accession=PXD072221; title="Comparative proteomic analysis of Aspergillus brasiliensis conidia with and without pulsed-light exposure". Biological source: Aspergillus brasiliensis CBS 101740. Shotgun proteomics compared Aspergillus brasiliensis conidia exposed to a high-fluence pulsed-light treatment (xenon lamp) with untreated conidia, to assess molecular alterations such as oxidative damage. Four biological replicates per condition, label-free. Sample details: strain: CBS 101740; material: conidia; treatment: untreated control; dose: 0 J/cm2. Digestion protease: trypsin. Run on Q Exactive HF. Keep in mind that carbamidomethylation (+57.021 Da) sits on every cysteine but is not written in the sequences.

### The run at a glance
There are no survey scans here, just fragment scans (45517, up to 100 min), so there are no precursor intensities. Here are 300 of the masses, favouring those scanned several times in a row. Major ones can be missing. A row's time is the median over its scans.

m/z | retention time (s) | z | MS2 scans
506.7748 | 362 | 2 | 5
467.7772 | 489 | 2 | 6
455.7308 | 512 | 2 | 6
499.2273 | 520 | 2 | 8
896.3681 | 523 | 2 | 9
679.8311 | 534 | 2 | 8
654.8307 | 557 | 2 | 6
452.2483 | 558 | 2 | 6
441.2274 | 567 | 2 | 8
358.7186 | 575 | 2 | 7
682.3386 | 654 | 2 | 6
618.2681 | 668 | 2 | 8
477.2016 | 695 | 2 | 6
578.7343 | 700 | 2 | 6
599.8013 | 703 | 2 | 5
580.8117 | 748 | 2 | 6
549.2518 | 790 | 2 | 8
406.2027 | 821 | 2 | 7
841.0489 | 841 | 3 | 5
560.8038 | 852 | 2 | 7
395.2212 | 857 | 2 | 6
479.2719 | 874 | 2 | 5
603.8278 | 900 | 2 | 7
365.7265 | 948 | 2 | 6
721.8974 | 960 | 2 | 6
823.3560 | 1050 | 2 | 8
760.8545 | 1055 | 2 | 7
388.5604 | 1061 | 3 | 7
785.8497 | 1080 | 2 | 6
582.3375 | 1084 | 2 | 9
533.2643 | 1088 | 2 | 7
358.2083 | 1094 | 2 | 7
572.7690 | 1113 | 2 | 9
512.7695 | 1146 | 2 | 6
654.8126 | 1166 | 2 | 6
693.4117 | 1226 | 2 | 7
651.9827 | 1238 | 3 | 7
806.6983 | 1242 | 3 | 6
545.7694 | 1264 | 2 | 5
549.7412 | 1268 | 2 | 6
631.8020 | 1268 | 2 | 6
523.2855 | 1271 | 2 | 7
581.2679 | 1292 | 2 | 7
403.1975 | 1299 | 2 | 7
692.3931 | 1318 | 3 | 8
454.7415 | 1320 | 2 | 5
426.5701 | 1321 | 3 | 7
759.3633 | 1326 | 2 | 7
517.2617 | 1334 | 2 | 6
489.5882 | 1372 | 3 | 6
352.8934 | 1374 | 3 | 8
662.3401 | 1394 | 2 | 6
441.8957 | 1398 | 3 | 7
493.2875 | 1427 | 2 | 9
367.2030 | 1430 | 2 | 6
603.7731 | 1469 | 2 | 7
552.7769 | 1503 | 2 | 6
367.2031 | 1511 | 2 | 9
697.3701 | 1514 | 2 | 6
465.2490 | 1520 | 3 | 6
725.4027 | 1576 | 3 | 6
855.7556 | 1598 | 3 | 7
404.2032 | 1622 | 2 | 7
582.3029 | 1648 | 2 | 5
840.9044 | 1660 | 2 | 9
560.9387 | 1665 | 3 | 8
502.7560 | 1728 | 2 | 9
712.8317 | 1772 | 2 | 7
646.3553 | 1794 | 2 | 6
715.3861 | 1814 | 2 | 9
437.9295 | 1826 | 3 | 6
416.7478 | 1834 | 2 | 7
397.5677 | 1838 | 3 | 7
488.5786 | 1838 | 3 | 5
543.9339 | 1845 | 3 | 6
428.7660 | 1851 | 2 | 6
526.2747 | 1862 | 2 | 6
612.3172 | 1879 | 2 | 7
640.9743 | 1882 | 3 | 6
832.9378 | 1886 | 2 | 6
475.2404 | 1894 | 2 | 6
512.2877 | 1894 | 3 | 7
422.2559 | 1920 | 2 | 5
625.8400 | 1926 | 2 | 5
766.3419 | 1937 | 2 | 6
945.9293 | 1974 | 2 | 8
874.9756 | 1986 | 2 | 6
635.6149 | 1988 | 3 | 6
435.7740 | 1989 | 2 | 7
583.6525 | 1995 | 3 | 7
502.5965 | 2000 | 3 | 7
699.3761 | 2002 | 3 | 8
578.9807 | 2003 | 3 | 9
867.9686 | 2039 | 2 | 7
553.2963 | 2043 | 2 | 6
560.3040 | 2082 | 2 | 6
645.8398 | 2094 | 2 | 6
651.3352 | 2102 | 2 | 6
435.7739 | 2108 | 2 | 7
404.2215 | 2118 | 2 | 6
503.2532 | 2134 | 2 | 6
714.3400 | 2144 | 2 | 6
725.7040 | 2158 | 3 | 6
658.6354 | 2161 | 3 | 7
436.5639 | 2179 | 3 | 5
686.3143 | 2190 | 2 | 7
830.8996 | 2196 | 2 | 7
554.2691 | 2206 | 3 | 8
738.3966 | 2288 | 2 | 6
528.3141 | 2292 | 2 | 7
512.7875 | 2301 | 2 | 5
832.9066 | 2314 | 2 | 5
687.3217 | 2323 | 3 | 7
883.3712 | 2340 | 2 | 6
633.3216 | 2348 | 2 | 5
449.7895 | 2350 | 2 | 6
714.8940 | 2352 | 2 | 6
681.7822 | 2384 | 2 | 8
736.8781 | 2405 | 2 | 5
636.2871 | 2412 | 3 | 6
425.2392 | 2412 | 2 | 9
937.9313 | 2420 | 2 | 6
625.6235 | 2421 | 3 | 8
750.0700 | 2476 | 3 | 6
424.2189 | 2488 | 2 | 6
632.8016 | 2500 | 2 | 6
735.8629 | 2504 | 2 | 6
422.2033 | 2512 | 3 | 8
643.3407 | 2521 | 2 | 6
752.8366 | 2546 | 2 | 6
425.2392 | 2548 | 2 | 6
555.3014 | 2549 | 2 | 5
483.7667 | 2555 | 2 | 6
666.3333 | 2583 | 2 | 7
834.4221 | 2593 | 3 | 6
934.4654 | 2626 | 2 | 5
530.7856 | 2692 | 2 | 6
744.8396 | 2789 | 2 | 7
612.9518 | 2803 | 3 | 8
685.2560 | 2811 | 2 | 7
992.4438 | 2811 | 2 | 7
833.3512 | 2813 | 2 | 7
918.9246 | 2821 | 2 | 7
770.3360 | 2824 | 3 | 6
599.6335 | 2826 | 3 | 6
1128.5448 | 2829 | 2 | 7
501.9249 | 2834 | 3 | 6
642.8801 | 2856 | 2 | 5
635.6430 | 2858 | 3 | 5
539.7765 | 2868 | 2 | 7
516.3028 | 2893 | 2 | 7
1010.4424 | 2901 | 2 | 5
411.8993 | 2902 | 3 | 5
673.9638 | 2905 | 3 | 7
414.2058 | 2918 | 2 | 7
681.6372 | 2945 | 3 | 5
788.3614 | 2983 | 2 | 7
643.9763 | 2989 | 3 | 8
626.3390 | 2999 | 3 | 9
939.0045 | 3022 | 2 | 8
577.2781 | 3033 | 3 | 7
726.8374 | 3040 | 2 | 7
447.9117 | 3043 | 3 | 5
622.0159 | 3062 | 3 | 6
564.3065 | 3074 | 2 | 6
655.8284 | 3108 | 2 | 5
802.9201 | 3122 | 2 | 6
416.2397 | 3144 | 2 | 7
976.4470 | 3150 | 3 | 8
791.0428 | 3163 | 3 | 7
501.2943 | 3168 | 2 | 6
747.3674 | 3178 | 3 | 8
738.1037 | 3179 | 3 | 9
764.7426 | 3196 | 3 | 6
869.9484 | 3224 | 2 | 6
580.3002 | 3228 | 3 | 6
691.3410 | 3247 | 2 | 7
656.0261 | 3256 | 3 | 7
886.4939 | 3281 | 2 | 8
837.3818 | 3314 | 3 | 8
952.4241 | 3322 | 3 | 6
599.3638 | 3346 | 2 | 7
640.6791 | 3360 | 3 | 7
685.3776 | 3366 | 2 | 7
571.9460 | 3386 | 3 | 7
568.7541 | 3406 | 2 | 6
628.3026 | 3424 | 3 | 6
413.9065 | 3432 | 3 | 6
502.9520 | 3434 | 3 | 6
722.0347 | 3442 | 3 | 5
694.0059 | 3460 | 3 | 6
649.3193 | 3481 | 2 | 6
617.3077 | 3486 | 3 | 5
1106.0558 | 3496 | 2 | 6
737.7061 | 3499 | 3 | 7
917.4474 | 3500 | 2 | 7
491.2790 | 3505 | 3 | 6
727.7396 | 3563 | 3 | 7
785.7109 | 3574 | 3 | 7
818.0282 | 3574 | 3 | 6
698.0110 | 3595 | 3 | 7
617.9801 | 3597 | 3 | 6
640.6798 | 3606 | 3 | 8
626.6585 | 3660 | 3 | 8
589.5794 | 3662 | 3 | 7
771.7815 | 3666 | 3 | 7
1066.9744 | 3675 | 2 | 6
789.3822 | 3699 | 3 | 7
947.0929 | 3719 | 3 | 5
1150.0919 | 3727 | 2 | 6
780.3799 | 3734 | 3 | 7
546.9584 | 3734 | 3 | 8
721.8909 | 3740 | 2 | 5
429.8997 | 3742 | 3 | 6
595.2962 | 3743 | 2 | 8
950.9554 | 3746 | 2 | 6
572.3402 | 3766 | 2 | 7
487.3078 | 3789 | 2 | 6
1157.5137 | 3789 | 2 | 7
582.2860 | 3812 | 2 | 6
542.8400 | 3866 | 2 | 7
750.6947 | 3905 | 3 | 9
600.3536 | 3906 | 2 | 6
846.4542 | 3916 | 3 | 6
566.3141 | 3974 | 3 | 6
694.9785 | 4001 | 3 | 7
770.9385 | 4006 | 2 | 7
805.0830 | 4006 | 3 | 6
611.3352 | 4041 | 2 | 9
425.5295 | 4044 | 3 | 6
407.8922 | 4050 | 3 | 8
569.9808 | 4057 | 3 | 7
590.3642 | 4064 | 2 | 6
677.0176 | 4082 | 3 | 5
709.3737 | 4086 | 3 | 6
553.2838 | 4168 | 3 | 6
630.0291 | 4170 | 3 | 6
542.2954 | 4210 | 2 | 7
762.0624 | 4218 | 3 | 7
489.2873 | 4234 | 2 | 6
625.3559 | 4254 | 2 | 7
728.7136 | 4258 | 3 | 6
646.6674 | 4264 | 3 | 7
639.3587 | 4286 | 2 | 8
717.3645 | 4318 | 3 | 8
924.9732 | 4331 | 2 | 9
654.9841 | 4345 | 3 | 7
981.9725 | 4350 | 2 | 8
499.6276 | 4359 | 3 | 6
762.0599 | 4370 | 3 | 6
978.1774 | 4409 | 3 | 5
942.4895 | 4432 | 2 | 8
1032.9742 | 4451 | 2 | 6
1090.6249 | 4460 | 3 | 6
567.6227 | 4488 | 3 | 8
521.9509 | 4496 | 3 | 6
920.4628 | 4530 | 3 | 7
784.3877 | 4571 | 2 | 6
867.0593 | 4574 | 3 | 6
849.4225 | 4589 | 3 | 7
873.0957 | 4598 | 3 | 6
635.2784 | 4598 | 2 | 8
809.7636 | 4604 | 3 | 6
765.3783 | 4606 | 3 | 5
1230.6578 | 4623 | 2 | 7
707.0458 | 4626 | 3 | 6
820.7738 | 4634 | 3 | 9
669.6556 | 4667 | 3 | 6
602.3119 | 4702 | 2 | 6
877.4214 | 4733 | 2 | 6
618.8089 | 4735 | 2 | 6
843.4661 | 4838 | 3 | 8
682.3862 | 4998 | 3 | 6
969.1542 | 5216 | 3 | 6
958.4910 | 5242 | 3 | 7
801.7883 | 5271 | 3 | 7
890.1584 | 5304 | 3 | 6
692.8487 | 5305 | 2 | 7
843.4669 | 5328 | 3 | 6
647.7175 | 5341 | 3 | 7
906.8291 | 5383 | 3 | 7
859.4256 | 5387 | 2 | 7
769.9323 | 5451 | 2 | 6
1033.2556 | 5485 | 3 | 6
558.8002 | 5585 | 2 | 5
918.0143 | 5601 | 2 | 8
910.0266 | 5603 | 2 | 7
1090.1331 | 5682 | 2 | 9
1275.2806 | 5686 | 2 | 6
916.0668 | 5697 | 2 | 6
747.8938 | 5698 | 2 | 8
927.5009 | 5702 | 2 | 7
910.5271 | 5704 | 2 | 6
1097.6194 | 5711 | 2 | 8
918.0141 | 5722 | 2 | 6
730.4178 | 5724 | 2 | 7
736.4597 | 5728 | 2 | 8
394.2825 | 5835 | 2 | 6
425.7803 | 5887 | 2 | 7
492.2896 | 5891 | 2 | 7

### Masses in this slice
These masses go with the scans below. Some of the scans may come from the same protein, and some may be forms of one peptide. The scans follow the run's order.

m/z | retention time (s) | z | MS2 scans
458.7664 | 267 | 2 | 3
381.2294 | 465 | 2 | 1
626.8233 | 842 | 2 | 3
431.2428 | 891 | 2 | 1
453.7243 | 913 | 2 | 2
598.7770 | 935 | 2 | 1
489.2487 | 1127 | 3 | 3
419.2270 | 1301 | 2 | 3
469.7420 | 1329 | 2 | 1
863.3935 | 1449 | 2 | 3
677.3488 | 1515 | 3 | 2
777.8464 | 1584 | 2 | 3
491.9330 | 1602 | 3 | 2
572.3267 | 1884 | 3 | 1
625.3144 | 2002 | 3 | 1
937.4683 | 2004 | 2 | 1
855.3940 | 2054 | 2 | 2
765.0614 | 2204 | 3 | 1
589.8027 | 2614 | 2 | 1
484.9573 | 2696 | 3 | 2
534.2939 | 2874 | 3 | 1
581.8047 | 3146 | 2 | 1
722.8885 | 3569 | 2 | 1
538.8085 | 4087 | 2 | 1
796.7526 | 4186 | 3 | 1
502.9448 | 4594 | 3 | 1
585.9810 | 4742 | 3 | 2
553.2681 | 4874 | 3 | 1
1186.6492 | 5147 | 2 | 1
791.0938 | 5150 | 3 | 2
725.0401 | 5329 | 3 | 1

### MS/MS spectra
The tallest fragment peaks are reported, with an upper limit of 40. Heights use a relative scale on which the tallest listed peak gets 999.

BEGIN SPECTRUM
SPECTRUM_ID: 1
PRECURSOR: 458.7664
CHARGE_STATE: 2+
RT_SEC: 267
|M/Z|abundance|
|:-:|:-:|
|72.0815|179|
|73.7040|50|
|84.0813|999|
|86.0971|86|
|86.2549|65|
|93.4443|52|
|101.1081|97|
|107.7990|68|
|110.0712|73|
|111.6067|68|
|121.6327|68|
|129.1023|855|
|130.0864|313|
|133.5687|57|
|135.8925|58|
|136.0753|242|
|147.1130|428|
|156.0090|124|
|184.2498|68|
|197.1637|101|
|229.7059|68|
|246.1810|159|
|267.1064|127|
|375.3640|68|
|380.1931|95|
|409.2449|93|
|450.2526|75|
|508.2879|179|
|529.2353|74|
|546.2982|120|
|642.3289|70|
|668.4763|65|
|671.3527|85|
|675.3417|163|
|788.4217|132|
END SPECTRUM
Fragment matches: [(147.1130, "y1 +K"), (246.1810, "y2 +V"), (409.2449, "y3 +Y"), (546.2982, "y4 +H"), (675.3417, "y5 +E"), (788.4217, "y6 +L"), (508.2879, "b4"), (671.3527, "b5 +Y"), (129.1023, "y1-H2O"), (130.0864, "y1-NH3"), (101.1081, "a1"), (450.2526, "precursor-NH3(2+)"), (267.1064, "EH internal"), (380.1931, "LEH internal"), (72.0815, "immonium V"), (84.0813, "immonium K-NH3"), (86.0971, "immonium L/I"), (110.0712, "immonium H"), (136.0753, "immonium Y")]
Best match: KLEHYVK
Certainty: 0.99
Source protein: Fatty acid synthase subunit alpha (ASPBRDRAFT_205359, A0A1L9UUG5)

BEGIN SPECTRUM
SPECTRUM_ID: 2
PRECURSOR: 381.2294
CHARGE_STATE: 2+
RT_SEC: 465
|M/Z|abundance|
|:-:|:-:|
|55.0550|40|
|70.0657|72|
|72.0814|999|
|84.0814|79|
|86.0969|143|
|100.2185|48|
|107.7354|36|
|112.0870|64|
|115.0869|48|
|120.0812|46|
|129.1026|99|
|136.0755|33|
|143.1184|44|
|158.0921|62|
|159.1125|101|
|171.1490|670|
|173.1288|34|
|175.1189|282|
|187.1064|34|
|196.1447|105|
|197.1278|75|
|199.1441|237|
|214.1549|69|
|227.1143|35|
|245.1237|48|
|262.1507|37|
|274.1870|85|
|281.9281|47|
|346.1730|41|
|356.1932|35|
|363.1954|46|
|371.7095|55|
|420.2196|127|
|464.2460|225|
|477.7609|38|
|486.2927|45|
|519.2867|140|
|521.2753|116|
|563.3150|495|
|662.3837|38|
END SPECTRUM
Fragment matches: [(175.1189, "y1 +R"), (262.1507, "y2 +S"), (363.1954, "y3 +T"), (464.2460, "y4 +T"), (563.3150, "y5 +V"), (662.3837, "y6 +V"), (199.1441, "b2 +VV"), (158.0921, "y1-NH3"), (245.1237, "y2-NH3"), (346.1730, "y3-NH3"), (171.1490, "a2"), (72.0814, "immonium V"), (112.0870, "immonium R-NH3")]
Best match: VVVTTSR
Certainty: 0.99
Source protein: Fatty acid synthase subunit alpha (ASPBRDRAFT_205359, A0A1L9UUG5)

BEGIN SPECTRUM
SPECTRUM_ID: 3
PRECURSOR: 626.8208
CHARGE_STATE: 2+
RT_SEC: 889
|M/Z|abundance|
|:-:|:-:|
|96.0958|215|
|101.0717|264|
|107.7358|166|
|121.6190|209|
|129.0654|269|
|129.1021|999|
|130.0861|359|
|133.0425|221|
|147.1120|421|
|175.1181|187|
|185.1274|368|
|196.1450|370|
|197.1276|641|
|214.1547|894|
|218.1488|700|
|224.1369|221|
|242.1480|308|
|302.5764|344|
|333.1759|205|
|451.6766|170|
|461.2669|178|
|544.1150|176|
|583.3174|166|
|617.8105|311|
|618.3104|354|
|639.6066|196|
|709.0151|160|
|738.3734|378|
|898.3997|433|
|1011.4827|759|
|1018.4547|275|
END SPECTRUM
Fragment matches: [(147.1120, "y1 +K"), (218.1488, "y2 +A"), (333.1759, "y3 +D"), (461.2669, "y4 +K"), (738.3734, "y6 +YN"), (898.3997, "y7 +C"), (1011.4827, "y8 +L"), (242.1480, "b2 +QI"), (129.1021, "y1-H2O"), (130.0861, "y1-NH3"), (224.1369, "b2-H2O"), (1018.4547, "b8-NH3"), (101.0717, "a1"), (214.1547, "a2"), (617.8105, "precursor-H2O(2+)"), (618.3104, "precursor-NH3(2+)"), (133.0425, "immonium C(cam)")]
Best match: QILCYNKDAK
Certainty: 0.99
Source protein: Fatty acid synthase subunit alpha (ASPBRDRAFT_205359, A0A1L9UUG5)

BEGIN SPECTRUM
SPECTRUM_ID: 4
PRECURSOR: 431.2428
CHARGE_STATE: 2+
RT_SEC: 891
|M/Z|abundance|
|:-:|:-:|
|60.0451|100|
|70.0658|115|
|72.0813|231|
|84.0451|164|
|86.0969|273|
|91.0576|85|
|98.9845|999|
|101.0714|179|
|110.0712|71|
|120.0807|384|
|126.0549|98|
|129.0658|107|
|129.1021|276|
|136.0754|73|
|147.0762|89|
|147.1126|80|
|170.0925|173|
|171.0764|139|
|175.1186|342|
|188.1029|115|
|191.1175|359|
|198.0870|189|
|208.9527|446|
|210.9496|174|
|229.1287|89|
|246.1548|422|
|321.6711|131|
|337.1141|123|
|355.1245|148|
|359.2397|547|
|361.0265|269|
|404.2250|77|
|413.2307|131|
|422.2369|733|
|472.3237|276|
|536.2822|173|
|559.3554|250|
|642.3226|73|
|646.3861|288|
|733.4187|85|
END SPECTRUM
Fragment matches: [(175.1186, "y1 +R"), (246.1548, "y2 +A"), (359.2397, "y3 +I"), (472.3237, "y4 +L"), (559.3554, "y5 +S"), (646.3861, "y6 +S"), (733.4187, "y7 +S"), (229.1287, "y2-NH3"), (198.0870, "b2-H2O"), (101.0714, "a1"), (188.1029, "a2"), (422.2369, "precursor-H2O(2+)"), (60.0451, "immonium S"), (84.0451, "immonium Q-NH3"), (86.0969, "immonium L/I")]
Best match: QSSSLIAR
Certainty: 0.99
Source protein: Fatty acid synthase subunit alpha (ASPBRDRAFT_205359, A0A1L9UUG5)

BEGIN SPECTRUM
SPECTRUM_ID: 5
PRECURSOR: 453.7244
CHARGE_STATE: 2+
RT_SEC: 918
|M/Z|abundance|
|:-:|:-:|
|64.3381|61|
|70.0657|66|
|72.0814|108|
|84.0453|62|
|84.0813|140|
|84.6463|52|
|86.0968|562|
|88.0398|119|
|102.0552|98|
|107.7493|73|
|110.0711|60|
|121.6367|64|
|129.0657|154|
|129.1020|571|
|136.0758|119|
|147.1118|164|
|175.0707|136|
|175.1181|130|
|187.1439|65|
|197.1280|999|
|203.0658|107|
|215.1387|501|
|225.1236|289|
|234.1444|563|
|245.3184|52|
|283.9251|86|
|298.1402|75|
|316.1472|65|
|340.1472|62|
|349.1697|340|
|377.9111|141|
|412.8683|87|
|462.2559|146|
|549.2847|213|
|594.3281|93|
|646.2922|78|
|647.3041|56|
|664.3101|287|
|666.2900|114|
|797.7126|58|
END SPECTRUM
Fragment matches: [(147.1118, "y1 +K"), (234.1444, "y2 +S"), (349.1697, "y3 +D"), (462.2559, "y4 +I"), (549.2847, "y5 +S"), (664.3101, "y6 +D"), (129.1020, "y1-H2O"), (225.1236, "b2-H2O"), (340.1472, "b3-H2O"), (102.0552, "a1"), (215.1387, "a2"), (175.0707, "DS-CO internal"), (203.0658, "DS internal"), (298.1402, "IDS-H2O internal"), (316.1472, "IDS internal"), (84.0453, "immonium E-H2O"), (84.0813, "immonium K-NH3"), (86.0968, "immonium L/I"), (88.0398, "immonium D")]
Best match: EIDSIDSK
Certainty: 0.99
Source protein: Fatty acid synthase subunit alpha (ASPBRDRAFT_205359, A0A1L9UUG5)

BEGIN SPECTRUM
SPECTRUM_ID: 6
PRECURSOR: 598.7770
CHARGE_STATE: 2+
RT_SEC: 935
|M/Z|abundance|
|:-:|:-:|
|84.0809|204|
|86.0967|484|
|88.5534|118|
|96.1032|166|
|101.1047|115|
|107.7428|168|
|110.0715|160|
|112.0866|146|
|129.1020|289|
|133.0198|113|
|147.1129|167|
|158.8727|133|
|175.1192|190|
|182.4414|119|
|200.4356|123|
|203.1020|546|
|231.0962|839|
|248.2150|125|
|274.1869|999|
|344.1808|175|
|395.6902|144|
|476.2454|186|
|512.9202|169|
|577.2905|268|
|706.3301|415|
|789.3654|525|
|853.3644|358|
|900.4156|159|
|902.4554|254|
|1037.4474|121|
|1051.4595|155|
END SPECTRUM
Fragment matches: [(175.1192, "y1 +R"), (274.1869, "y2 +V"), (476.2454, "y4 +SD"), (577.2905, "y5 +T"), (706.3301, "y6 +E"), (853.3644, "y7 +M[+15.9949]"), (231.0962, "b2 +TE"), (344.1808, "b3 +I"), (789.3654, "y7-CH4SO"), (902.4554, "y8-CH4SO"), (203.1020, "a2"), (86.0967, "immonium L/I"), (112.0866, "immonium R-NH3")]
Best match: TEIM[+15.9949]ETSDVR
Certainty: 0.99
Source protein: Fatty acid synthase subunit alpha (ASPBRDRAFT_205359, A0A1L9UUG5)

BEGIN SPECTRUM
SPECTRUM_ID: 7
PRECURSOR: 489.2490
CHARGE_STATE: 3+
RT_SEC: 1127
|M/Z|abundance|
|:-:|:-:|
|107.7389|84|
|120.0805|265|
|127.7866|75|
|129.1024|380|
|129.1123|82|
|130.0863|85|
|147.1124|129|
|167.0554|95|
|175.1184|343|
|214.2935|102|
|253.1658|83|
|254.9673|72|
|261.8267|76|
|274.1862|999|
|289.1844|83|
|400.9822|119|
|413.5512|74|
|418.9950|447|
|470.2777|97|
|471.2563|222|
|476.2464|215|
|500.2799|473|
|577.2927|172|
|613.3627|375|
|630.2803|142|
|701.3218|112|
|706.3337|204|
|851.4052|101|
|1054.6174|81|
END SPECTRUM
Compared with scan 6, the neutral mass is about 269.19 Da heavier. Recurring here: that scan's y1, y2, y4, y5 and y6. Moved by the same mass: scan 6's b2 to 500.2799 (b4 here), b3 to 613.3627 (b5 here).
Fragment matches: [(175.1184, "y1 +R"), (274.1862, "y2 +V"), (476.2464, "y4 +SD"), (577.2927, "y5 +T"), (706.3337, "y6 +E"), (500.2799, "b4"), (613.3627, "b5 +I"), (253.1658, "b2-NH3"), (129.1123, "immonium R")]
Best match: LRTEIM[+15.9949]ETSDVR
Certainty: 0.99
Source protein: Fatty acid synthase subunit alpha (ASPBRDRAFT_205359, A0A1L9UUG5)

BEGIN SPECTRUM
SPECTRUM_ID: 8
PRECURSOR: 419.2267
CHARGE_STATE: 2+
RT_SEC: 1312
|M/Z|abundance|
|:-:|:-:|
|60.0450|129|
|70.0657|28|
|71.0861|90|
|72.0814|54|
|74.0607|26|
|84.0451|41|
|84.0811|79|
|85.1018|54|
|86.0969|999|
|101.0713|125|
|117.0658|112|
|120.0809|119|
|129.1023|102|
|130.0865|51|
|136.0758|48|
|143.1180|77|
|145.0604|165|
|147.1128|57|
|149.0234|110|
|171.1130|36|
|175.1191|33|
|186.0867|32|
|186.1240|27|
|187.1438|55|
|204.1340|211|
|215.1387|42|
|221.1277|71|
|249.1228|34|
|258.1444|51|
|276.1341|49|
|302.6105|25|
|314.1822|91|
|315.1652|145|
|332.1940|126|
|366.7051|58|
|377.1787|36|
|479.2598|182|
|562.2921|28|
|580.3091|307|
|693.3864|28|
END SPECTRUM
Fragment matches: [(147.1128, "y1 +K"), (204.1340, "y2 +G"), (332.1940, "y3 +Q"), (479.2598, "y4 +F"), (580.3091, "y5 +T"), (693.3864, "y6 +L"), (145.0604, "b2 +SG"), (258.1444, "b3 +L"), (129.1023, "y1-H2O"), (130.0865, "y1-NH3"), (186.1240, "y2-H2O"), (314.1822, "y3-H2O"), (315.1652, "y3-NH3"), (562.2921, "y5-H2O"), (366.7051, "y7-H2O(2+)"), (60.0450, "a1"), (117.0658, "a2"), (143.1180, "GL-CO internal"), (171.1130, "GL internal"), (186.0867, "QG internal"), (187.1438, "LT-CO internal"), (215.1387, "LT internal"), (221.1277, "TF-CO internal"), (249.1228, "TF internal"), (276.1341, "FQ internal"), (377.1787, "TFQ internal"), (74.0607, "immonium T"), (84.0451, "immonium Q-NH3"), (84.0811, "immonium K-NH3"), (86.0969, "immonium L/I"), (101.0713, "immonium Q"), (120.0809, "immonium F")]
Best match: SGLTFQGK
Certainty: 0.99
Source protein: Fatty acid synthase subunit alpha (ASPBRDRAFT_205359, A0A1L9UUG5)

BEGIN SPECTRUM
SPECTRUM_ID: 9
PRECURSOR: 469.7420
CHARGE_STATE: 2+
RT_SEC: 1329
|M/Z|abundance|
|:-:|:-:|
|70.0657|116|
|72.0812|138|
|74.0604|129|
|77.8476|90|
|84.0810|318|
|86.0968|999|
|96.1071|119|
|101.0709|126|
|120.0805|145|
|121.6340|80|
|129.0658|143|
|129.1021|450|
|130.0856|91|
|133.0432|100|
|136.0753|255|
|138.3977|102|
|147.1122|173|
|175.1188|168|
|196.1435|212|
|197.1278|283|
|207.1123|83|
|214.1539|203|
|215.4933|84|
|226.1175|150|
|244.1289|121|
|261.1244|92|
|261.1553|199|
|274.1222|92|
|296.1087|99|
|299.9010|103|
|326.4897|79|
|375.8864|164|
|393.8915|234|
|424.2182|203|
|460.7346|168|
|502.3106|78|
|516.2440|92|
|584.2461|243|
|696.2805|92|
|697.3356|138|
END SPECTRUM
Relative to scan 3, the neutral mass is about 314.16 Da lighter. Shared peaks include that scan's y1. Moved by the same mass: that scan's y6 to 424.2182 (y3 here), y7 to 584.2461 (y4 here), y8 to 697.3356 (y5 here).
Fragment matches: [(147.1122, "y1 +K"), (261.1553, "y2 +N"), (424.2182, "y3 +Y"), (584.2461, "y4 +C"), (697.3356, "y5 +L"), (129.1021, "y1-H2O"), (130.0856, "y1-NH3"), (244.1289, "y2-NH3"), (101.0709, "a1"), (214.1539, "a2"), (460.7346, "precursor-H2O(2+)"), (274.1222, "LC internal"), (84.0810, "immonium K-NH3"), (86.0968, "immonium L/I"), (133.0432, "immonium C(cam)"), (136.0753, "immonium Y")]
Best match: QILCYNK
Certainty: 0.99
Source protein: Fatty acid synthase subunit alpha (ASPBRDRAFT_205359, A0A1L9UUG5)

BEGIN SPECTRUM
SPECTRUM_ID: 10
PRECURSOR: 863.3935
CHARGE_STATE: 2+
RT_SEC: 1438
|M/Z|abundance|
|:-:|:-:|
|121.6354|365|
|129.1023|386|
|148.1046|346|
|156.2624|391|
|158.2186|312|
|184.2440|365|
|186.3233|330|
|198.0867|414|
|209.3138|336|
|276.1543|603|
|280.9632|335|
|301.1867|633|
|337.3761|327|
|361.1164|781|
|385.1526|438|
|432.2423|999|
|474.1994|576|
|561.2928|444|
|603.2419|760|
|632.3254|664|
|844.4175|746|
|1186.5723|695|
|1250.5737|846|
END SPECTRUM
Fragment matches: [(276.1543, "y2 +EK"), (432.2423, "y4 +GV"), (561.2928, "y5 +E"), (632.3254, "y6 +A"), (1250.5737, "y12"), (129.1023, "y1-H2O"), (1186.5723, "y12-CH4SO"), (198.0867, "b3-H2O")]
Best match: GTGLM[+15.9949]SGNNM[+15.9949]VAEGVEK
Certainty: 0.90
Source protein: Fatty acid synthase subunit alpha (ASPBRDRAFT_205359, A0A1L9UUG5)

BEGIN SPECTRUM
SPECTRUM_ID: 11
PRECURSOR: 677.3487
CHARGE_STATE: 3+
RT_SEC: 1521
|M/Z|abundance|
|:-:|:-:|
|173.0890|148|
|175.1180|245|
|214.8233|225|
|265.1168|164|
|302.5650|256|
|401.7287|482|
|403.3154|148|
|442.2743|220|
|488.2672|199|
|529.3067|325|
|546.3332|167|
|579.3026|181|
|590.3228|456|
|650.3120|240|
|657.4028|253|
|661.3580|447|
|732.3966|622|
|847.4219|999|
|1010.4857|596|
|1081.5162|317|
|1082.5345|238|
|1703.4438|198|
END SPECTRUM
Fragment matches: [(175.1180, "y1 +R"), (590.3228, "y5"), (661.3580, "y6 +A"), (732.3966, "y7 +A"), (847.4219, "y8 +D"), (1010.4857, "y9 +Y"), (1081.5162, "y10 +A"), (442.2743, "b4"), (529.3067, "b5 +S"), (657.4028, "b6 +K"), (401.7287, "b7-H2O(2+)")]
Best match: RTLASKYEAYDAATSVQR
Certainty: 0.99
Source protein: Fatty acid synthase subunit alpha (ASPBRDRAFT_205359, A0A1L9UUG5)

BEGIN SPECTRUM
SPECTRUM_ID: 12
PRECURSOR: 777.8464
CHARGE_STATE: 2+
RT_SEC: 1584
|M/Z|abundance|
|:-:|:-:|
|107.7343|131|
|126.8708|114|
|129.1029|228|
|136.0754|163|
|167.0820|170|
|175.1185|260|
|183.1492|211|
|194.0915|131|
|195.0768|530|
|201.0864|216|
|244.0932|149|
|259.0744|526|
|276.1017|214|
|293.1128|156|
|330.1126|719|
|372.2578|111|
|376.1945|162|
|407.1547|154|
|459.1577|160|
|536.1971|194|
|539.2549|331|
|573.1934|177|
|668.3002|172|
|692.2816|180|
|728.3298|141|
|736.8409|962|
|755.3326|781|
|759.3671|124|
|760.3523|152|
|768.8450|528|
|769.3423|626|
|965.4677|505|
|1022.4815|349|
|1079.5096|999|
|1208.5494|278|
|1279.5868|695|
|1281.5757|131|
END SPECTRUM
Fragment matches: [(175.1185, "y1 +R"), (376.1945, "y3 +SN"), (539.2549, "y4 +Y"), (668.3002, "y5 +E"), (755.3326, "y6 +S"), (965.4677, "y8 +PI"), (1022.4815, "y9 +G"), (1079.5096, "y10 +G"), (1208.5494, "y11 +E"), (1279.5868, "y12 +A"), (276.1017, "b2 +QM[+15.9949]"), (259.0744, "b2-NH3"), (330.1126, "b3-NH3"), (459.1577, "b4-NH3"), (573.1934, "b6-NH3"), (768.8450, "precursor-H2O(2+)"), (769.3423, "precursor-NH3(2+)"), (201.0864, "AE internal"), (244.0932, "EGG internal"), (293.1128, "EY internal"), (136.0754, "immonium Y")]
Best match: QM[+15.9949]AEGGPISEYSNR
Certainty: 0.99
Source protein: Fatty acid synthase subunit alpha (ASPBRDRAFT_205359, A0A1L9UUG5)

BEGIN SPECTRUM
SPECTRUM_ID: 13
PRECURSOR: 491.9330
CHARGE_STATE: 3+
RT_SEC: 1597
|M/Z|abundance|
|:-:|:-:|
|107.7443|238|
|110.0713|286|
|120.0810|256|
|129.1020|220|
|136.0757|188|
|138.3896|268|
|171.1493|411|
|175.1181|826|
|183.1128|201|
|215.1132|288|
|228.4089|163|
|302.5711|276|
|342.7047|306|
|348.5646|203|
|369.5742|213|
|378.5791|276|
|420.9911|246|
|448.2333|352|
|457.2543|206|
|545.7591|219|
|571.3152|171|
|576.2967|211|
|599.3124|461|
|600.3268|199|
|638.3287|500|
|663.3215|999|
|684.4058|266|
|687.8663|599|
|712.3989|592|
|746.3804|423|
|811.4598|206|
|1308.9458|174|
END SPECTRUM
Fragment matches: [(175.1181, "y1 +R"), (448.2333, "y3 +CI"), (576.2967, "y4 +Q"), (663.3215, "y5 +S"), (638.3287, "y10(2+)"), (687.8663, "y11(2+) +V"), (599.3124, "b5"), (712.3989, "b6 +I"), (811.4598, "b7 +V"), (171.1493, "a2"), (571.3152, "a5"), (684.4058, "a6")]
Best match: VVDREIVSQCIR
Certainty: 0.99
Source protein: Fatty acid synthase subunit alpha (ASPBRDRAFT_205359, A0A1L9UUG5)

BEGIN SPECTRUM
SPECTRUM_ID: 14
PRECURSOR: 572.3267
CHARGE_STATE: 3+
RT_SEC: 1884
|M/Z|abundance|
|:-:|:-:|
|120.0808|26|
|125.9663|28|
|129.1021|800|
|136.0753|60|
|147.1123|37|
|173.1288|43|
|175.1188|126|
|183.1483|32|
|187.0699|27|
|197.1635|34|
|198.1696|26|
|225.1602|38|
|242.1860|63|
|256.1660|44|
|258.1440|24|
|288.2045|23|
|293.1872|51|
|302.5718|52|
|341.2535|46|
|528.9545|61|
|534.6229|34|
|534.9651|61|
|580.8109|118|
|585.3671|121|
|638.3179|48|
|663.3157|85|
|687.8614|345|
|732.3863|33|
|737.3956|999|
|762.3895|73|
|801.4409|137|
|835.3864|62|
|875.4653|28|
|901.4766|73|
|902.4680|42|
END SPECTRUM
Against scan 13, the neutral mass is about 241.18 Da heavier. Shared peaks include that scan's y1, y5, y10(2+) and y11(2+).
Fragment matches: [(175.1188, "y1 +R"), (288.2045, "y2 +I"), (663.3157, "y5 +SQC"), (762.3895, "y6 +V"), (875.4653, "y7 +I"), (580.8109, "y9(2+) +RE"), (638.3179, "y10(2+) +D"), (687.8614, "y11(2+) +V"), (737.3956, "y12(2+) +V"), (801.4409, "y13(2+) +K"), (242.1860, "b2 +LK"), (341.2535, "b3 +V"), (225.1602, "b2-NH3")]
Best match: LKVVDREIVSQCIR
Certainty: 0.99
Source protein: Fatty acid synthase subunit alpha (ASPBRDRAFT_205359, A0A1L9UUG5)

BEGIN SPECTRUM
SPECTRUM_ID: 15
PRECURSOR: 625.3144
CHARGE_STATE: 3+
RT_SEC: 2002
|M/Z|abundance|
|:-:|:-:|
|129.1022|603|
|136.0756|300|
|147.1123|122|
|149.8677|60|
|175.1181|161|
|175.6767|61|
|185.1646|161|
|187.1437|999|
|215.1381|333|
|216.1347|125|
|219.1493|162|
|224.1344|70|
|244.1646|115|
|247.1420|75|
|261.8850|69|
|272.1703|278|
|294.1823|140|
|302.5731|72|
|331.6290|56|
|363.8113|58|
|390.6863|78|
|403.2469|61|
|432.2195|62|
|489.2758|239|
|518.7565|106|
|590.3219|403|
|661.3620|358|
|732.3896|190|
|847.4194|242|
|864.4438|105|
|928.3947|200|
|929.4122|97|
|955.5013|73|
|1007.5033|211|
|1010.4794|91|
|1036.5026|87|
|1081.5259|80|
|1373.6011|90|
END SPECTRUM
Against scan 11, this peptide measures about 156.10 Da lighter. Shared peaks include scan 11's y1, y5, y6, y7, y8, y9 and y10.
Fragment matches: [(175.1181, "y1 +R"), (489.2758, "y4 +SVQ"), (590.3219, "y5 +T"), (661.3620, "y6 +A"), (732.3896, "y7 +A"), (847.4194, "y8 +D"), (1010.4794, "y9 +Y"), (1081.5259, "y10 +A"), (215.1381, "b2 +TL"), (864.4438, "b8"), (187.1437, "a2"), (216.1347, "SK internal"), (136.0756, "immonium Y")]
Best match: TLASKYEAYDAATSVQR
Certainty: 0.99
Source protein: Fatty acid synthase subunit alpha (ASPBRDRAFT_205359, A0A1L9UUG5)

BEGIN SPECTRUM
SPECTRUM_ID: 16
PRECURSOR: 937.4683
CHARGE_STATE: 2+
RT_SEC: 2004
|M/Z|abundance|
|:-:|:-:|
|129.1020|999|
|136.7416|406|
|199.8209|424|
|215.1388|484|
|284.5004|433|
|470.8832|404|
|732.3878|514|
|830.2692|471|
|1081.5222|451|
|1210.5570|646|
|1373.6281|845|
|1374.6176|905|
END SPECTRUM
The same neutral mass as scan 15, at another charge and at about the same time. Recurring here: scan 15's b2, y7 and y10.
Fragment matches: [(732.3878, "y7"), (1081.5222, "y10 +AYD"), (1210.5570, "y11 +E"), (1373.6281, "y12 +Y"), (215.1388, "b2 +TL")]
Best match: TLASKYEAYDAATSVQR
Certainty: 0.90
Source protein: Fatty acid synthase subunit alpha (ASPBRDRAFT_205359, A0A1L9UUG5)

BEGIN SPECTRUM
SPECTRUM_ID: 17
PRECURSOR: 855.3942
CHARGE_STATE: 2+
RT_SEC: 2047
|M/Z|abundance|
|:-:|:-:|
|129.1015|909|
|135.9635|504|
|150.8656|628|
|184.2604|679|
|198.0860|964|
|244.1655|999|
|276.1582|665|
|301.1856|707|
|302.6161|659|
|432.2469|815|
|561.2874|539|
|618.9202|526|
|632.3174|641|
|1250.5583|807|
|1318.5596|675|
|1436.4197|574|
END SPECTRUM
Compared with scan 10, this peptide measures about 16.00 Da lighter. Recurring here: scan 10's y2, y4, y5, y6 and y12.
Fragment matches: [(276.1582, "y2 +EK"), (432.2469, "y4 +GV"), (561.2874, "y5 +E"), (632.3174, "y6 +A"), (1250.5583, "y12"), (129.1015, "y1-H2O"), (198.0860, "b3-H2O"), (1318.5596, "b14-NH3")]
Best match: GTGLMSGNNM[+15.9949]VAEGVEK
Certainty: 0.85
Source protein: Fatty acid synthase subunit alpha (ASPBRDRAFT_205359, A0A1L9UUG5)

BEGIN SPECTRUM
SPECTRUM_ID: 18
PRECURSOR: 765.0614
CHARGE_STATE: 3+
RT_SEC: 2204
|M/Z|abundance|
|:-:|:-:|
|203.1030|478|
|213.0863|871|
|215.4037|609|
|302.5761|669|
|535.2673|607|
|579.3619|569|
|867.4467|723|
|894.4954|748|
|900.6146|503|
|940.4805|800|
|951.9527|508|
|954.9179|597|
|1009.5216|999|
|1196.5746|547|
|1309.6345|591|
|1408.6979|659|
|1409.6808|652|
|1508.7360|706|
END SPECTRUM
Fragment matches: [(579.3619, "y4"), (894.4954, "y7 +SEV"), (1009.5216, "y8 +D"), (1309.6345, "y11 +NGE"), (1408.6979, "y12 +V"), (213.0863, "b2-H2O"), (867.4467, "b8-H2O"), (203.1030, "a2")]
Best match: ETAIENKVVNGEDSEVLYKR
Certainty: 0.90
Source protein: Fatty acid synthase subunit alpha (ASPBRDRAFT_205359, A0A1L9UUG5)

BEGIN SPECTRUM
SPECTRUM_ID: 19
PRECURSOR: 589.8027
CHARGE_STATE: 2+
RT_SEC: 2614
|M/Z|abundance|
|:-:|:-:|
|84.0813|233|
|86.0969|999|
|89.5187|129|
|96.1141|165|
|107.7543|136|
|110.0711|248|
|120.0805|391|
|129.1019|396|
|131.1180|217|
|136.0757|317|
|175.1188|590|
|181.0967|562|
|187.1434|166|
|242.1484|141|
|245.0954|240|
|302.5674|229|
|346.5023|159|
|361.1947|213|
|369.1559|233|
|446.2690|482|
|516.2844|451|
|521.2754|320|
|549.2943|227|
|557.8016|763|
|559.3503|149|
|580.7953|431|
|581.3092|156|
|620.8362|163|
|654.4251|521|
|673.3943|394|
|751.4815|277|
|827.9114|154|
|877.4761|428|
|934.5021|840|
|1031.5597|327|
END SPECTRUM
Fragment matches: [(175.1188, "y1 +R"), (446.2690, "y4 +TAV"), (559.3503, "y5 +I"), (673.3943, "y6 +N"), (877.4761, "y8 +GF"), (934.5021, "y9 +G"), (1031.5597, "y10 +P"), (516.2844, "y10(2+)"), (245.0954, "b2 +M[+15.9949]P"), (181.0967, "b2-CH4SO"), (557.8016, "precursor-CH4SO(2+)"), (580.7953, "precursor-H2O(2+)"), (86.0969, "immonium L/I"), (120.0805, "immonium F")]
Best match: M[+15.9949]PGGFNITAVR
Certainty: 0.99
Source protein: Fatty acid synthase subunit alpha (ASPBRDRAFT_205359, A0A1L9UUG5)

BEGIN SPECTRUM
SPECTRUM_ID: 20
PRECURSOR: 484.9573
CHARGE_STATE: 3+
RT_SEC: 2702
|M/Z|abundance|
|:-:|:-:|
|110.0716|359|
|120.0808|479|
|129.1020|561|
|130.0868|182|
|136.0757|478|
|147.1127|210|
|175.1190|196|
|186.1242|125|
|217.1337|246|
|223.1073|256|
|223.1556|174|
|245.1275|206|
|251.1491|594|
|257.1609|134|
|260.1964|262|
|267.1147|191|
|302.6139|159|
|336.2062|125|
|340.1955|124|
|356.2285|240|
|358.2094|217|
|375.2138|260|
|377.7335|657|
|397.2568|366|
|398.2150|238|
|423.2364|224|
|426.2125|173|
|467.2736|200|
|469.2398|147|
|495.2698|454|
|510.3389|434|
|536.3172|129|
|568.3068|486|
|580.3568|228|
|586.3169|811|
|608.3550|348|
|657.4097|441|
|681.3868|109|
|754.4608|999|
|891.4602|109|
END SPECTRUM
Fragment matches: [(147.1127, "y1 +K"), (260.1964, "y2 +L"), (397.2568, "y3 +H"), (510.3389, "y4 +L"), (657.4097, "y5 +F"), (754.4608, "y6 +P"), (377.7335, "y6(2+)"), (257.1609, "b3 +AGK"), (356.2285, "b4 +V"), (586.3169, "b6 +ET"), (129.1020, "y1-H2O"), (130.0868, "y1-NH3"), (120.0808, "b3-H2O(2+)"), (568.3068, "b6-H2O"), (681.3868, "b7-H2O"), (186.1242, "GK internal"), (217.1337, "PF-CO internal"), (223.1556, "LH-CO internal"), (245.1275, "PF internal"), (251.1491, "LH internal"), (358.2094, "IPF internal"), (398.2150, "FLH internal"), (495.2698, "PFLH internal"), (608.3550, "PFLHL internal"), (110.0716, "immonium H")]
Best match: AGKVETIPFLHLK
Certainty: 0.99
Source protein: Fatty acid synthase subunit alpha (ASPBRDRAFT_205359, A0A1L9UUG5)

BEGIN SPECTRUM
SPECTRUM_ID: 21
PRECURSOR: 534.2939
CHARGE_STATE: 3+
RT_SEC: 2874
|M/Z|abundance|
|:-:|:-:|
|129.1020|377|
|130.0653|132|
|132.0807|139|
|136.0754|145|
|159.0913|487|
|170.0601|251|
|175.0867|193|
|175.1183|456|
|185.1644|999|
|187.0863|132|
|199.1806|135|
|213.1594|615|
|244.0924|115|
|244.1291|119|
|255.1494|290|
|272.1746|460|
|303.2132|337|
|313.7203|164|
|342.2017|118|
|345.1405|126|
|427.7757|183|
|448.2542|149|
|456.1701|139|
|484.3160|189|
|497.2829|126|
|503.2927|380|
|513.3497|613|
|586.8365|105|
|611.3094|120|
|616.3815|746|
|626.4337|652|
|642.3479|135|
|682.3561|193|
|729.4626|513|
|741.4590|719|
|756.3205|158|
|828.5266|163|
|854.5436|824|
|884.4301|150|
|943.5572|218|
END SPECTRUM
Fragment matches: [(175.1183, "y1 +R"), (303.2132, "y2 +K"), (503.2927, "y4 +AE"), (616.3815, "y5 +L"), (729.4626, "y6 +I"), (828.5266, "y7 +V"), (943.5572, "y8 +D"), (586.8365, "y10(2+) +TQ"), (642.3479, "y11-H2O(2+)"), (756.3205, "b6-NH3"), (272.1746, "a2"), (345.1405, "TQD internal"), (159.0913, "immonium W")]
Best match: WIETQDVILAEKR
Certainty: 0.99
Source protein: Fatty acid synthase subunit alpha (ASPBRDRAFT_205359, A0A1L9UUG5)

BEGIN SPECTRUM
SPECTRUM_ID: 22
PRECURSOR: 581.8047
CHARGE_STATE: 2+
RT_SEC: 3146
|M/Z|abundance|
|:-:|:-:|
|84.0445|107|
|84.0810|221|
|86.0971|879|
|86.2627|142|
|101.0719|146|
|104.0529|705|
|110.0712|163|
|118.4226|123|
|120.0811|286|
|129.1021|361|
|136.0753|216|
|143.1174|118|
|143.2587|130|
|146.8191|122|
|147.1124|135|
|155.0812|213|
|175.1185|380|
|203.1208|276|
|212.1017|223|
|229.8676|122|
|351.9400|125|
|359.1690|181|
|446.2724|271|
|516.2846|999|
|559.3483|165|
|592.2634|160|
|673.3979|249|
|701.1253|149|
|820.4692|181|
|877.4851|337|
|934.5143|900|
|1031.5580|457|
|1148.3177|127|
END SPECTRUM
Relative to scan 19, the neutral mass is about 16.00 Da lighter. The peaks in common include that scan's y1, y4, y5, y6, y8, y9, y10 and y10(2+).
Fragment matches: [(175.1185, "y1 +R"), (446.2724, "y4 +TAV"), (559.3483, "y5 +I"), (673.3979, "y6 +N"), (820.4692, "y7 +F"), (877.4851, "y8 +G"), (934.5143, "y9 +G"), (1031.5580, "y10 +P"), (516.2846, "y10(2+)"), (155.0812, "PG internal"), (212.1017, "PGG internal"), (359.1690, "PGGF internal"), (86.0971, "immonium L/I"), (104.0529, "immonium M"), (120.0811, "immonium F")]
Best match: MPGGFNITAVR
Certainty: 0.99
Source protein: Fatty acid synthase subunit alpha (ASPBRDRAFT_205359, A0A1L9UUG5)

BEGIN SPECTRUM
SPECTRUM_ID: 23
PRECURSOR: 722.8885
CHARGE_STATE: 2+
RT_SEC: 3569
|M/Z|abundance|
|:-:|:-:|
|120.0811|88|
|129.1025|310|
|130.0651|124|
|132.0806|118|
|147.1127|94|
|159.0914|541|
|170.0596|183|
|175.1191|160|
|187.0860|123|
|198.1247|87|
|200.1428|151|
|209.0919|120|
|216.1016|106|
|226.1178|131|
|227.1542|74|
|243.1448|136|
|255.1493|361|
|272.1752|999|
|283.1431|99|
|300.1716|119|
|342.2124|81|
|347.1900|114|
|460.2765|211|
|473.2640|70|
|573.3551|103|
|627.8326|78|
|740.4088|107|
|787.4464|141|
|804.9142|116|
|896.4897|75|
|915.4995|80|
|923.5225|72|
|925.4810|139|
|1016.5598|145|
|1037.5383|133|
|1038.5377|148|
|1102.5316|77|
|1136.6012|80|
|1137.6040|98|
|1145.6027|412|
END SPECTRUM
Compared with scan 21, this peptide measures about 156.10 Da lighter. Shifted by that mass: scan 21's y2 to 147.1127 (y1 here), y4 to 347.1900 (y3 here), y5 to 460.2765 (y4 here), y6 to 573.3551 (y5 here), y8 to 787.4464 (y7 here).
Fragment matches: [(147.1127, "y1 +K"), (347.1900, "y3 +AE"), (460.2765, "y4 +L"), (573.3551, "y5 +I"), (787.4464, "y7 +DV"), (915.4995, "y8 +Q"), (1016.5598, "y9 +T"), (1145.6027, "y10 +E"), (300.1716, "b2 +WI"), (129.1025, "y1-H2O"), (272.1752, "a2"), (159.0914, "immonium W")]
Best match: WIETQDVILAEK
Certainty: 0.99
Source protein: Fatty acid synthase subunit alpha (ASPBRDRAFT_205359, A0A1L9UUG5)

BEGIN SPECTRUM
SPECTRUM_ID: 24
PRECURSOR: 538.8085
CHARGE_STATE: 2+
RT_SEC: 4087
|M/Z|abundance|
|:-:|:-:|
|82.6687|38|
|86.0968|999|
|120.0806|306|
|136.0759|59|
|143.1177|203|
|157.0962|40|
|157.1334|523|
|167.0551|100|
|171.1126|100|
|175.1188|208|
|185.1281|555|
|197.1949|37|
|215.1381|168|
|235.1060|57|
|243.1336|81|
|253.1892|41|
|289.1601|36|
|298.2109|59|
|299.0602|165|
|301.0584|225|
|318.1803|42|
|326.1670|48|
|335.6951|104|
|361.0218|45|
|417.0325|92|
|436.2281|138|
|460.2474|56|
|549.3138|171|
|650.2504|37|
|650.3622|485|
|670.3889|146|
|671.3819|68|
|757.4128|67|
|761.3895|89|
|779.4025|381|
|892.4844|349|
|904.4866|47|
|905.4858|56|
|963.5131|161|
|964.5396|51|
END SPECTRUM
Fragment matches: [(175.1188, "y1 +R"), (289.1601, "y2 +N"), (436.2281, "y3 +F"), (549.3138, "y4 +L"), (650.3622, "y5 +T"), (779.4025, "y6 +E"), (892.4844, "y7 +L"), (963.5131, "y8 +A"), (185.1281, "b2 +LA"), (298.2109, "b3 +L"), (761.3895, "y6-H2O"), (157.1334, "a2"), (215.1381, "TL internal"), (243.1336, "LE internal"), (86.0968, "immonium L/I"), (120.0806, "immonium F")]
Best match: LALETLFNR
Certainty: 0.99
Source protein: Fatty acid synthase subunit alpha (ASPBRDRAFT_205359, A0A1L9UUG5)

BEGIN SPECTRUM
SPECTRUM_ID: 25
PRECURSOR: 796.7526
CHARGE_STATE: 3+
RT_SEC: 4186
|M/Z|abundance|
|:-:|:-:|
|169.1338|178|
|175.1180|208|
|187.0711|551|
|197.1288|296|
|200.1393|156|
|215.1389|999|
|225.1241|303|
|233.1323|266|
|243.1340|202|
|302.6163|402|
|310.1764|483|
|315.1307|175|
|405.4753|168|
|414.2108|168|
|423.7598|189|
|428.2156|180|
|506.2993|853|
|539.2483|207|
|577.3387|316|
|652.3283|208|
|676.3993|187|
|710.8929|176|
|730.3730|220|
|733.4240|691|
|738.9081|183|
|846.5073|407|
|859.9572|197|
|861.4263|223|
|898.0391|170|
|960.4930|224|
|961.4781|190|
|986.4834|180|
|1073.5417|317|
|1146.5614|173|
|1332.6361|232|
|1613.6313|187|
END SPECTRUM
Fragment matches: [(310.1764, "y2 +YK"), (506.2993, "y4 +PV"), (577.3387, "y5 +A"), (676.3993, "y6 +V"), (733.4240, "y7 +G"), (846.5073, "y8 +L"), (423.7598, "y8(2+)"), (738.9081, "y13(2+)"), (859.9572, "y15(2+) +IE"), (243.1340, "b2 +EL"), (730.3730, "y13-NH3(2+)"), (225.1241, "b2-H2O"), (539.2483, "b5-H2O"), (652.3283, "b6-H2O"), (215.1389, "a2"), (169.1338, "PV-CO internal"), (187.0711, "GE internal"), (197.1288, "PV internal"), (315.1307, "GEQ internal"), (428.2156, "LGEQ internal")]
Best match: ELGEQLIENCKEVLGVAPVYK
Certainty: 0.90
Source protein: Fatty acid synthase subunit alpha (ASPBRDRAFT_205359, A0A1L9UUG5)

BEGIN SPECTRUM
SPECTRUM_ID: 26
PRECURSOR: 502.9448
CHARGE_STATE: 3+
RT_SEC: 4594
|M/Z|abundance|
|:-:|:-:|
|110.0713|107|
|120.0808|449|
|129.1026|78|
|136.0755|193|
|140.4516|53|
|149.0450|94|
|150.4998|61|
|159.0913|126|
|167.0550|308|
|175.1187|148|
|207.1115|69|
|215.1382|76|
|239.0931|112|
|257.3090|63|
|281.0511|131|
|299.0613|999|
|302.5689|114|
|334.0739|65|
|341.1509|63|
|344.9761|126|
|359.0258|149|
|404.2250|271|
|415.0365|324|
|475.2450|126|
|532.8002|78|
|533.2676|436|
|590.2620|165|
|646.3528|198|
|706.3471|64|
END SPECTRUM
Fragment matches: [(175.1187, "y1 +R"), (404.2250, "y4 +SAA"), (533.2676, "y5 +E"), (646.3528, "y6 +L"), (215.1382, "b2 +LT"), (136.0755, "immonium Y")]
Best match: LTGVYLDVLESAAR
Certainty: 0.90
Source protein: Fatty acid synthase subunit alpha (ASPBRDRAFT_205359, A0A1L9UUG5)

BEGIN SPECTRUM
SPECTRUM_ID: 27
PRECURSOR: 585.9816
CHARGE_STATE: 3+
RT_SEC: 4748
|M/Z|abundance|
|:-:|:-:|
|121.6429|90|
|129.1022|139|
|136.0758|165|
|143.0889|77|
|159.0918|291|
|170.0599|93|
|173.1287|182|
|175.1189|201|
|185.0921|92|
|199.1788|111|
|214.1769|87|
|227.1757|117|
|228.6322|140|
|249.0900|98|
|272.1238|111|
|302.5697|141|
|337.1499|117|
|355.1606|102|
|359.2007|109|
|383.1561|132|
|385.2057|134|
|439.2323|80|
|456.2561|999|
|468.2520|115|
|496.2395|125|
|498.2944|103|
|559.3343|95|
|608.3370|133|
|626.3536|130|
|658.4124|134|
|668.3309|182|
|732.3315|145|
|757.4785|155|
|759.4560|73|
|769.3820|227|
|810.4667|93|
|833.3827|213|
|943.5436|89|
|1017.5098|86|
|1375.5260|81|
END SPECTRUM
Fragment matches: [(175.1189, "y1 +R"), (359.2007, "y3 +PS"), (456.2561, "y4 +P"), (228.6322, "y4(2+)"), (732.3315, "y6 +M[+15.9949]E"), (833.3827, "y7 +T"), (1017.5098, "y9 +AL"), (626.3536, "b6"), (810.4667, "b8 +LA"), (439.2323, "y4-NH3"), (668.3309, "y6-CH4SO"), (769.3820, "y7-CH4SO"), (383.1561, "b4-NH3"), (496.2395, "b5-NH3"), (608.3370, "b6-H2O"), (185.0921, "PS internal"), (199.1788, "LL-CO internal"), (227.1757, "LL internal"), (249.0900, "TM[+15.9949] internal"), (272.1238, "DGV internal"), (385.2057, "DGVL internal")]
Best match: QDGVLLLALTM[+15.9949]EPPSR
Certainty: 0.99
Source protein: Fatty acid synthase subunit alpha (ASPBRDRAFT_205359, A0A1L9UUG5)

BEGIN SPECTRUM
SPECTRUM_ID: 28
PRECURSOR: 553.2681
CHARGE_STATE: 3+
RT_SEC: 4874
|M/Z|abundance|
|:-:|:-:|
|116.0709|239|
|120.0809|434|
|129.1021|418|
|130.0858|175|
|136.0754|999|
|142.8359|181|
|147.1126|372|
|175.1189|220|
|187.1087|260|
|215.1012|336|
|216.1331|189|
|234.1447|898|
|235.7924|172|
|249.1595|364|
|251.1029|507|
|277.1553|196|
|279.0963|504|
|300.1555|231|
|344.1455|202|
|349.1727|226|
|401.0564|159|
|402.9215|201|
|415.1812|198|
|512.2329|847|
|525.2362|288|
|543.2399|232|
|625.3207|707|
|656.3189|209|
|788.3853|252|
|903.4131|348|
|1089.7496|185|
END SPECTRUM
Fragment matches: [(147.1126, "y1 +K"), (234.1447, "y2 +S"), (349.1727, "y3 +D"), (512.2329, "y4 +Y"), (625.3207, "y5 +I"), (788.3853, "y6 +Y"), (903.4131, "y7 +D"), (543.2399, "b5"), (656.3189, "b6 +L"), (129.1021, "y1-H2O"), (130.0858, "y1-NH3"), (216.1331, "y2-H2O"), (525.2362, "b5-H2O"), (187.1087, "DV-CO internal"), (215.1012, "DV internal"), (249.1595, "YI-CO internal"), (251.1029, "DY-CO internal"), (277.1553, "YI internal"), (279.0963, "DY internal"), (300.1555, "VEA internal"), (344.1455, "DVE internal"), (415.1812, "DVEA internal"), (136.0754, "immonium Y")]
Best match: QDVEALVDYIYDSK
Certainty: 0.99
Source protein: Fatty acid synthase subunit alpha (ASPBRDRAFT_205359, A0A1L9UUG5)

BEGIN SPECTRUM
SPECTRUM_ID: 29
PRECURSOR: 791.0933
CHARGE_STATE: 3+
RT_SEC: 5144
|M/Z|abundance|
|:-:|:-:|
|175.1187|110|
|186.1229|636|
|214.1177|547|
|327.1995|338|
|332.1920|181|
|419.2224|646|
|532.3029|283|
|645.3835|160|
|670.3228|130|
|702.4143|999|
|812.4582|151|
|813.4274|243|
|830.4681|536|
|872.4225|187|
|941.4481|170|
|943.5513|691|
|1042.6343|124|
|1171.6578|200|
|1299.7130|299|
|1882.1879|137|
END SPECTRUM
Fragment matches: [(332.1920, "y4"), (419.2224, "y5 +S"), (532.3029, "y6 +I"), (645.3835, "y7 +L"), (702.4143, "y8 +G"), (830.4681, "y9 +Q"), (943.5513, "y10 +L"), (1042.6343, "y11 +V"), (1171.6578, "y12 +E"), (1299.7130, "y14 +GA"), (214.1177, "b2 +NV"), (327.1995, "b3 +L"), (872.4225, "b10"), (812.4582, "y9-H2O"), (813.4274, "y9-NH3"), (670.3228, "b7-NH3"), (941.4481, "b11-H2O"), (186.1229, "a2")]
Best match: NVLMTGAGAGSIGAEVLQGLISGGAK
Certainty: 0.99
Source protein: Fatty acid synthase subunit alpha (ASPBRDRAFT_205359, A0A1L9UUG5)

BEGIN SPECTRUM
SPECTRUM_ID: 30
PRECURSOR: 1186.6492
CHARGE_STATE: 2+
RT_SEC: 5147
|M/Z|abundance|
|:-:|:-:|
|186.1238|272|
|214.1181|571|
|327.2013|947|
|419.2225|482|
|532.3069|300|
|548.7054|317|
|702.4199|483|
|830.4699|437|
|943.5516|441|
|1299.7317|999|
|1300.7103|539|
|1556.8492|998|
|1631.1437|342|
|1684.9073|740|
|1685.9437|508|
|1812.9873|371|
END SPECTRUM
Fragment matches: [(419.2225, "y5"), (532.3069, "y6 +I"), (702.4199, "y8 +GL"), (830.4699, "y9 +Q"), (943.5516, "y10 +L"), (1299.7317, "y14"), (1556.8492, "y17 +GSI"), (1684.9073, "y19 +GA"), (1812.9873, "y21 +GA"), (214.1181, "b2 +NV"), (327.2013, "b3 +L"), (186.1238, "a2")]
Best match: NVLMTGAGAGSIGAEVLQGLISGGAK isolated at M+1
Certainty: 0.90
Source protein: Fatty acid synthase subunit alpha (ASPBRDRAFT_205359, A0A1L9UUG5)

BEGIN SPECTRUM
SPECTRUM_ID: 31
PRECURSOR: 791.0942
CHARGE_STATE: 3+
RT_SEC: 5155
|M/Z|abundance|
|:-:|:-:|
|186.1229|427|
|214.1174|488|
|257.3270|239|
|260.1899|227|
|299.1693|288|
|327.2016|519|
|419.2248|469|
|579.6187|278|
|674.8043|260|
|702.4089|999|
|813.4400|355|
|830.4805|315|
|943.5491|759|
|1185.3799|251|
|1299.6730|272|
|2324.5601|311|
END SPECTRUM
The same precursor as scan 29 and at about the same time. The peaks in common include that scan's b2, b3, y5, y8, y9 and y10.
Fragment matches: [(419.2248, "y5"), (702.4089, "y8 +GLI"), (830.4805, "y9 +Q"), (943.5491, "y10 +L"), (214.1174, "b2 +NV"), (327.2016, "b3 +L"), (813.4400, "y9-NH3"), (186.1229, "a2"), (299.1693, "LQG internal")]
Best match: NVLMTGAGAGSIGAEVLQGLISGGAK
Certainty: 0.60
Source protein: Fatty acid synthase subunit alpha (ASPBRDRAFT_205359, A0A1L9UUG5), if the peptide is right

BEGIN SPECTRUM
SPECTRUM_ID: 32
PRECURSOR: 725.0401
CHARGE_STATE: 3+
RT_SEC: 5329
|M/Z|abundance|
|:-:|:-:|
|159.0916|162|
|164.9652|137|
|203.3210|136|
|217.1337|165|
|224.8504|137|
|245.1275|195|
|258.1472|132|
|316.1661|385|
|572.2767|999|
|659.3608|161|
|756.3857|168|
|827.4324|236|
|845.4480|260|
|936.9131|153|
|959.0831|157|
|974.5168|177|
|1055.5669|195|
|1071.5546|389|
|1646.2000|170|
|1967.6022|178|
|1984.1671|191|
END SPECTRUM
Fragment matches: [(572.2767, "y5"), (827.4324, "y8 +AAI"), (1071.5546, "y10 +PF"), (217.1337, "PF-CO internal"), (245.1275, "PF internal"), (316.1661, "PFA internal"), (159.0916, "immonium W")]
Best match: GLGWDLDFVVPFAAIPENGR
Certainty: 0.90
Source protein: Fatty acid synthase subunit alpha (ASPBRDRAFT_205359, A0A1L9UUG5)

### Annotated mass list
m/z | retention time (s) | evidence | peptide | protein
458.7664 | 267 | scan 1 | KLEHYVK | Fatty acid synthase subunit alpha (A0A1L9UUG5)
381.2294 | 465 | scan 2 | VVVTTSR | Fatty acid synthase subunit alpha (A0A1L9UUG5)
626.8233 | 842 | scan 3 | QILCYNKDAK | Fatty acid synthase subunit alpha (A0A1L9UUG5)
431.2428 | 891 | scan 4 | QSSSLIAR | Fatty acid synthase subunit alpha (A0A1L9UUG5)
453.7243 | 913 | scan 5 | EIDSIDSK | Fatty acid synthase subunit alpha (A0A1L9UUG5)
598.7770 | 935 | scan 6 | TEIM[+15.9949]ETSDVR | Fatty acid synthase subunit alpha (A0A1L9UUG5)
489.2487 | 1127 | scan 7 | LRTEIM[+15.9949]ETSDVR | Fatty acid synthase subunit alpha (A0A1L9UUG5)
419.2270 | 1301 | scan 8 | SGLTFQGK | Fatty acid synthase subunit alpha (A0A1L9UUG5)
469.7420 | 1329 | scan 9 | QILCYNK | Fatty acid synthase subunit alpha (A0A1L9UUG5)
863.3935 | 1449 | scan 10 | GTGLM[+15.9949]SGNNM[+15.9949]VAEGVEK | Fatty acid synthase subunit alpha (A0A1L9UUG5)
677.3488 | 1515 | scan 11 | RTLASKYEAYDAATSVQR | Fatty acid synthase subunit alpha (A0A1L9UUG5)
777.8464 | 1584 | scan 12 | QM[+15.9949]AEGGPISEYSNR | Fatty acid synthase subunit alpha (A0A1L9UUG5)
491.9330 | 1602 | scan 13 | VVDREIVSQCIR | Fatty acid synthase subunit alpha (A0A1L9UUG5)
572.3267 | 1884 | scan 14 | LKVVDREIVSQCIR | Fatty acid synthase subunit alpha (A0A1L9UUG5)
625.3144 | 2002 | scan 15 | TLASKYEAYDAATSVQR | Fatty acid synthase subunit alpha (A0A1L9UUG5)
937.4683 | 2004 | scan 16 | TLASKYEAYDAATSVQR | Fatty acid synthase subunit alpha (A0A1L9UUG5)
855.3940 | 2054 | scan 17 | GTGLMSGNNM[+15.9949]VAEGVEK | Fatty acid synthase subunit alpha (A0A1L9UUG5)
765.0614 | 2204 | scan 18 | ETAIENKVVNGEDSEVLYKR | Fatty acid synthase subunit alpha (A0A1L9UUG5)
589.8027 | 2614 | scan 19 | M[+15.9949]PGGFNITAVR | Fatty acid synthase subunit alpha (A0A1L9UUG5)
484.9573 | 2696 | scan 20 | AGKVETIPFLHLK | Fatty acid synthase subunit alpha (A0A1L9UUG5)
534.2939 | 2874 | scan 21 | WIETQDVILAEKR | Fatty acid synthase subunit alpha (A0A1L9UUG5)
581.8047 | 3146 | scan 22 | MPGGFNITAVR | Fatty acid synthase subunit alpha (A0A1L9UUG5)
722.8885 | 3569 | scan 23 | WIETQDVILAEK | Fatty acid synthase subunit alpha (A0A1L9UUG5)
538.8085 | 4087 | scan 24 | LALETLFNR | Fatty acid synthase subunit alpha (A0A1L9UUG5)
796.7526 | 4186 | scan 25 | ELGEQLIENCKEVLGVAPVYK | Fatty acid synthase subunit alpha (A0A1L9UUG5)
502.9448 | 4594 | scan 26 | LTGVYLDVLESAAR | Fatty acid synthase subunit alpha (A0A1L9UUG5)
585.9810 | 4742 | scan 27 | QDGVLLLALTM[+15.9949]EPPSR | Fatty acid synthase subunit alpha (A0A1L9UUG5)
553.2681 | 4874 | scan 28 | QDVEALVDYIYDSK | Fatty acid synthase subunit alpha (A0A1L9UUG5)
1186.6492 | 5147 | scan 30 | NVLMTGAGAGSIGAEVLQGLISGGAK isolated at M+1 | Fatty acid synthase subunit alpha (A0A1L9UUG5)
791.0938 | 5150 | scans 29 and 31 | NVLMTGAGAGSIGAEVLQGLISGGAK | Fatty acid synthase subunit alpha (A0A1L9UUG5)
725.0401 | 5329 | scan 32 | GLGWDLDFVVPFAAIPENGR | Fatty acid synthase subunit alpha (A0A1L9UUG5)

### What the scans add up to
- Scans 1, 2, 3, 4, 5, 6, 7, 8, 9, 10, 11, 12, 13, 14, 15, 16, 17, 18, 19, 20, 21, 22, 23, 24, 25, 26, 27, 28, 29, 30 and 32: 27 peptides of Fatty acid synthase subunit alpha (ASPBRDRAFT_205359, A0A1L9UUG5). These scans cover residues 28-40, 59-86, 223-230, 236-246, 260-275, 421-434, 467-487, 517-537, 607-619, 632-686, 720-733, 735-762, 819-827, 849-865, 918-929 and 935-954 of its 1862 residues. Scan 31 may belong here too.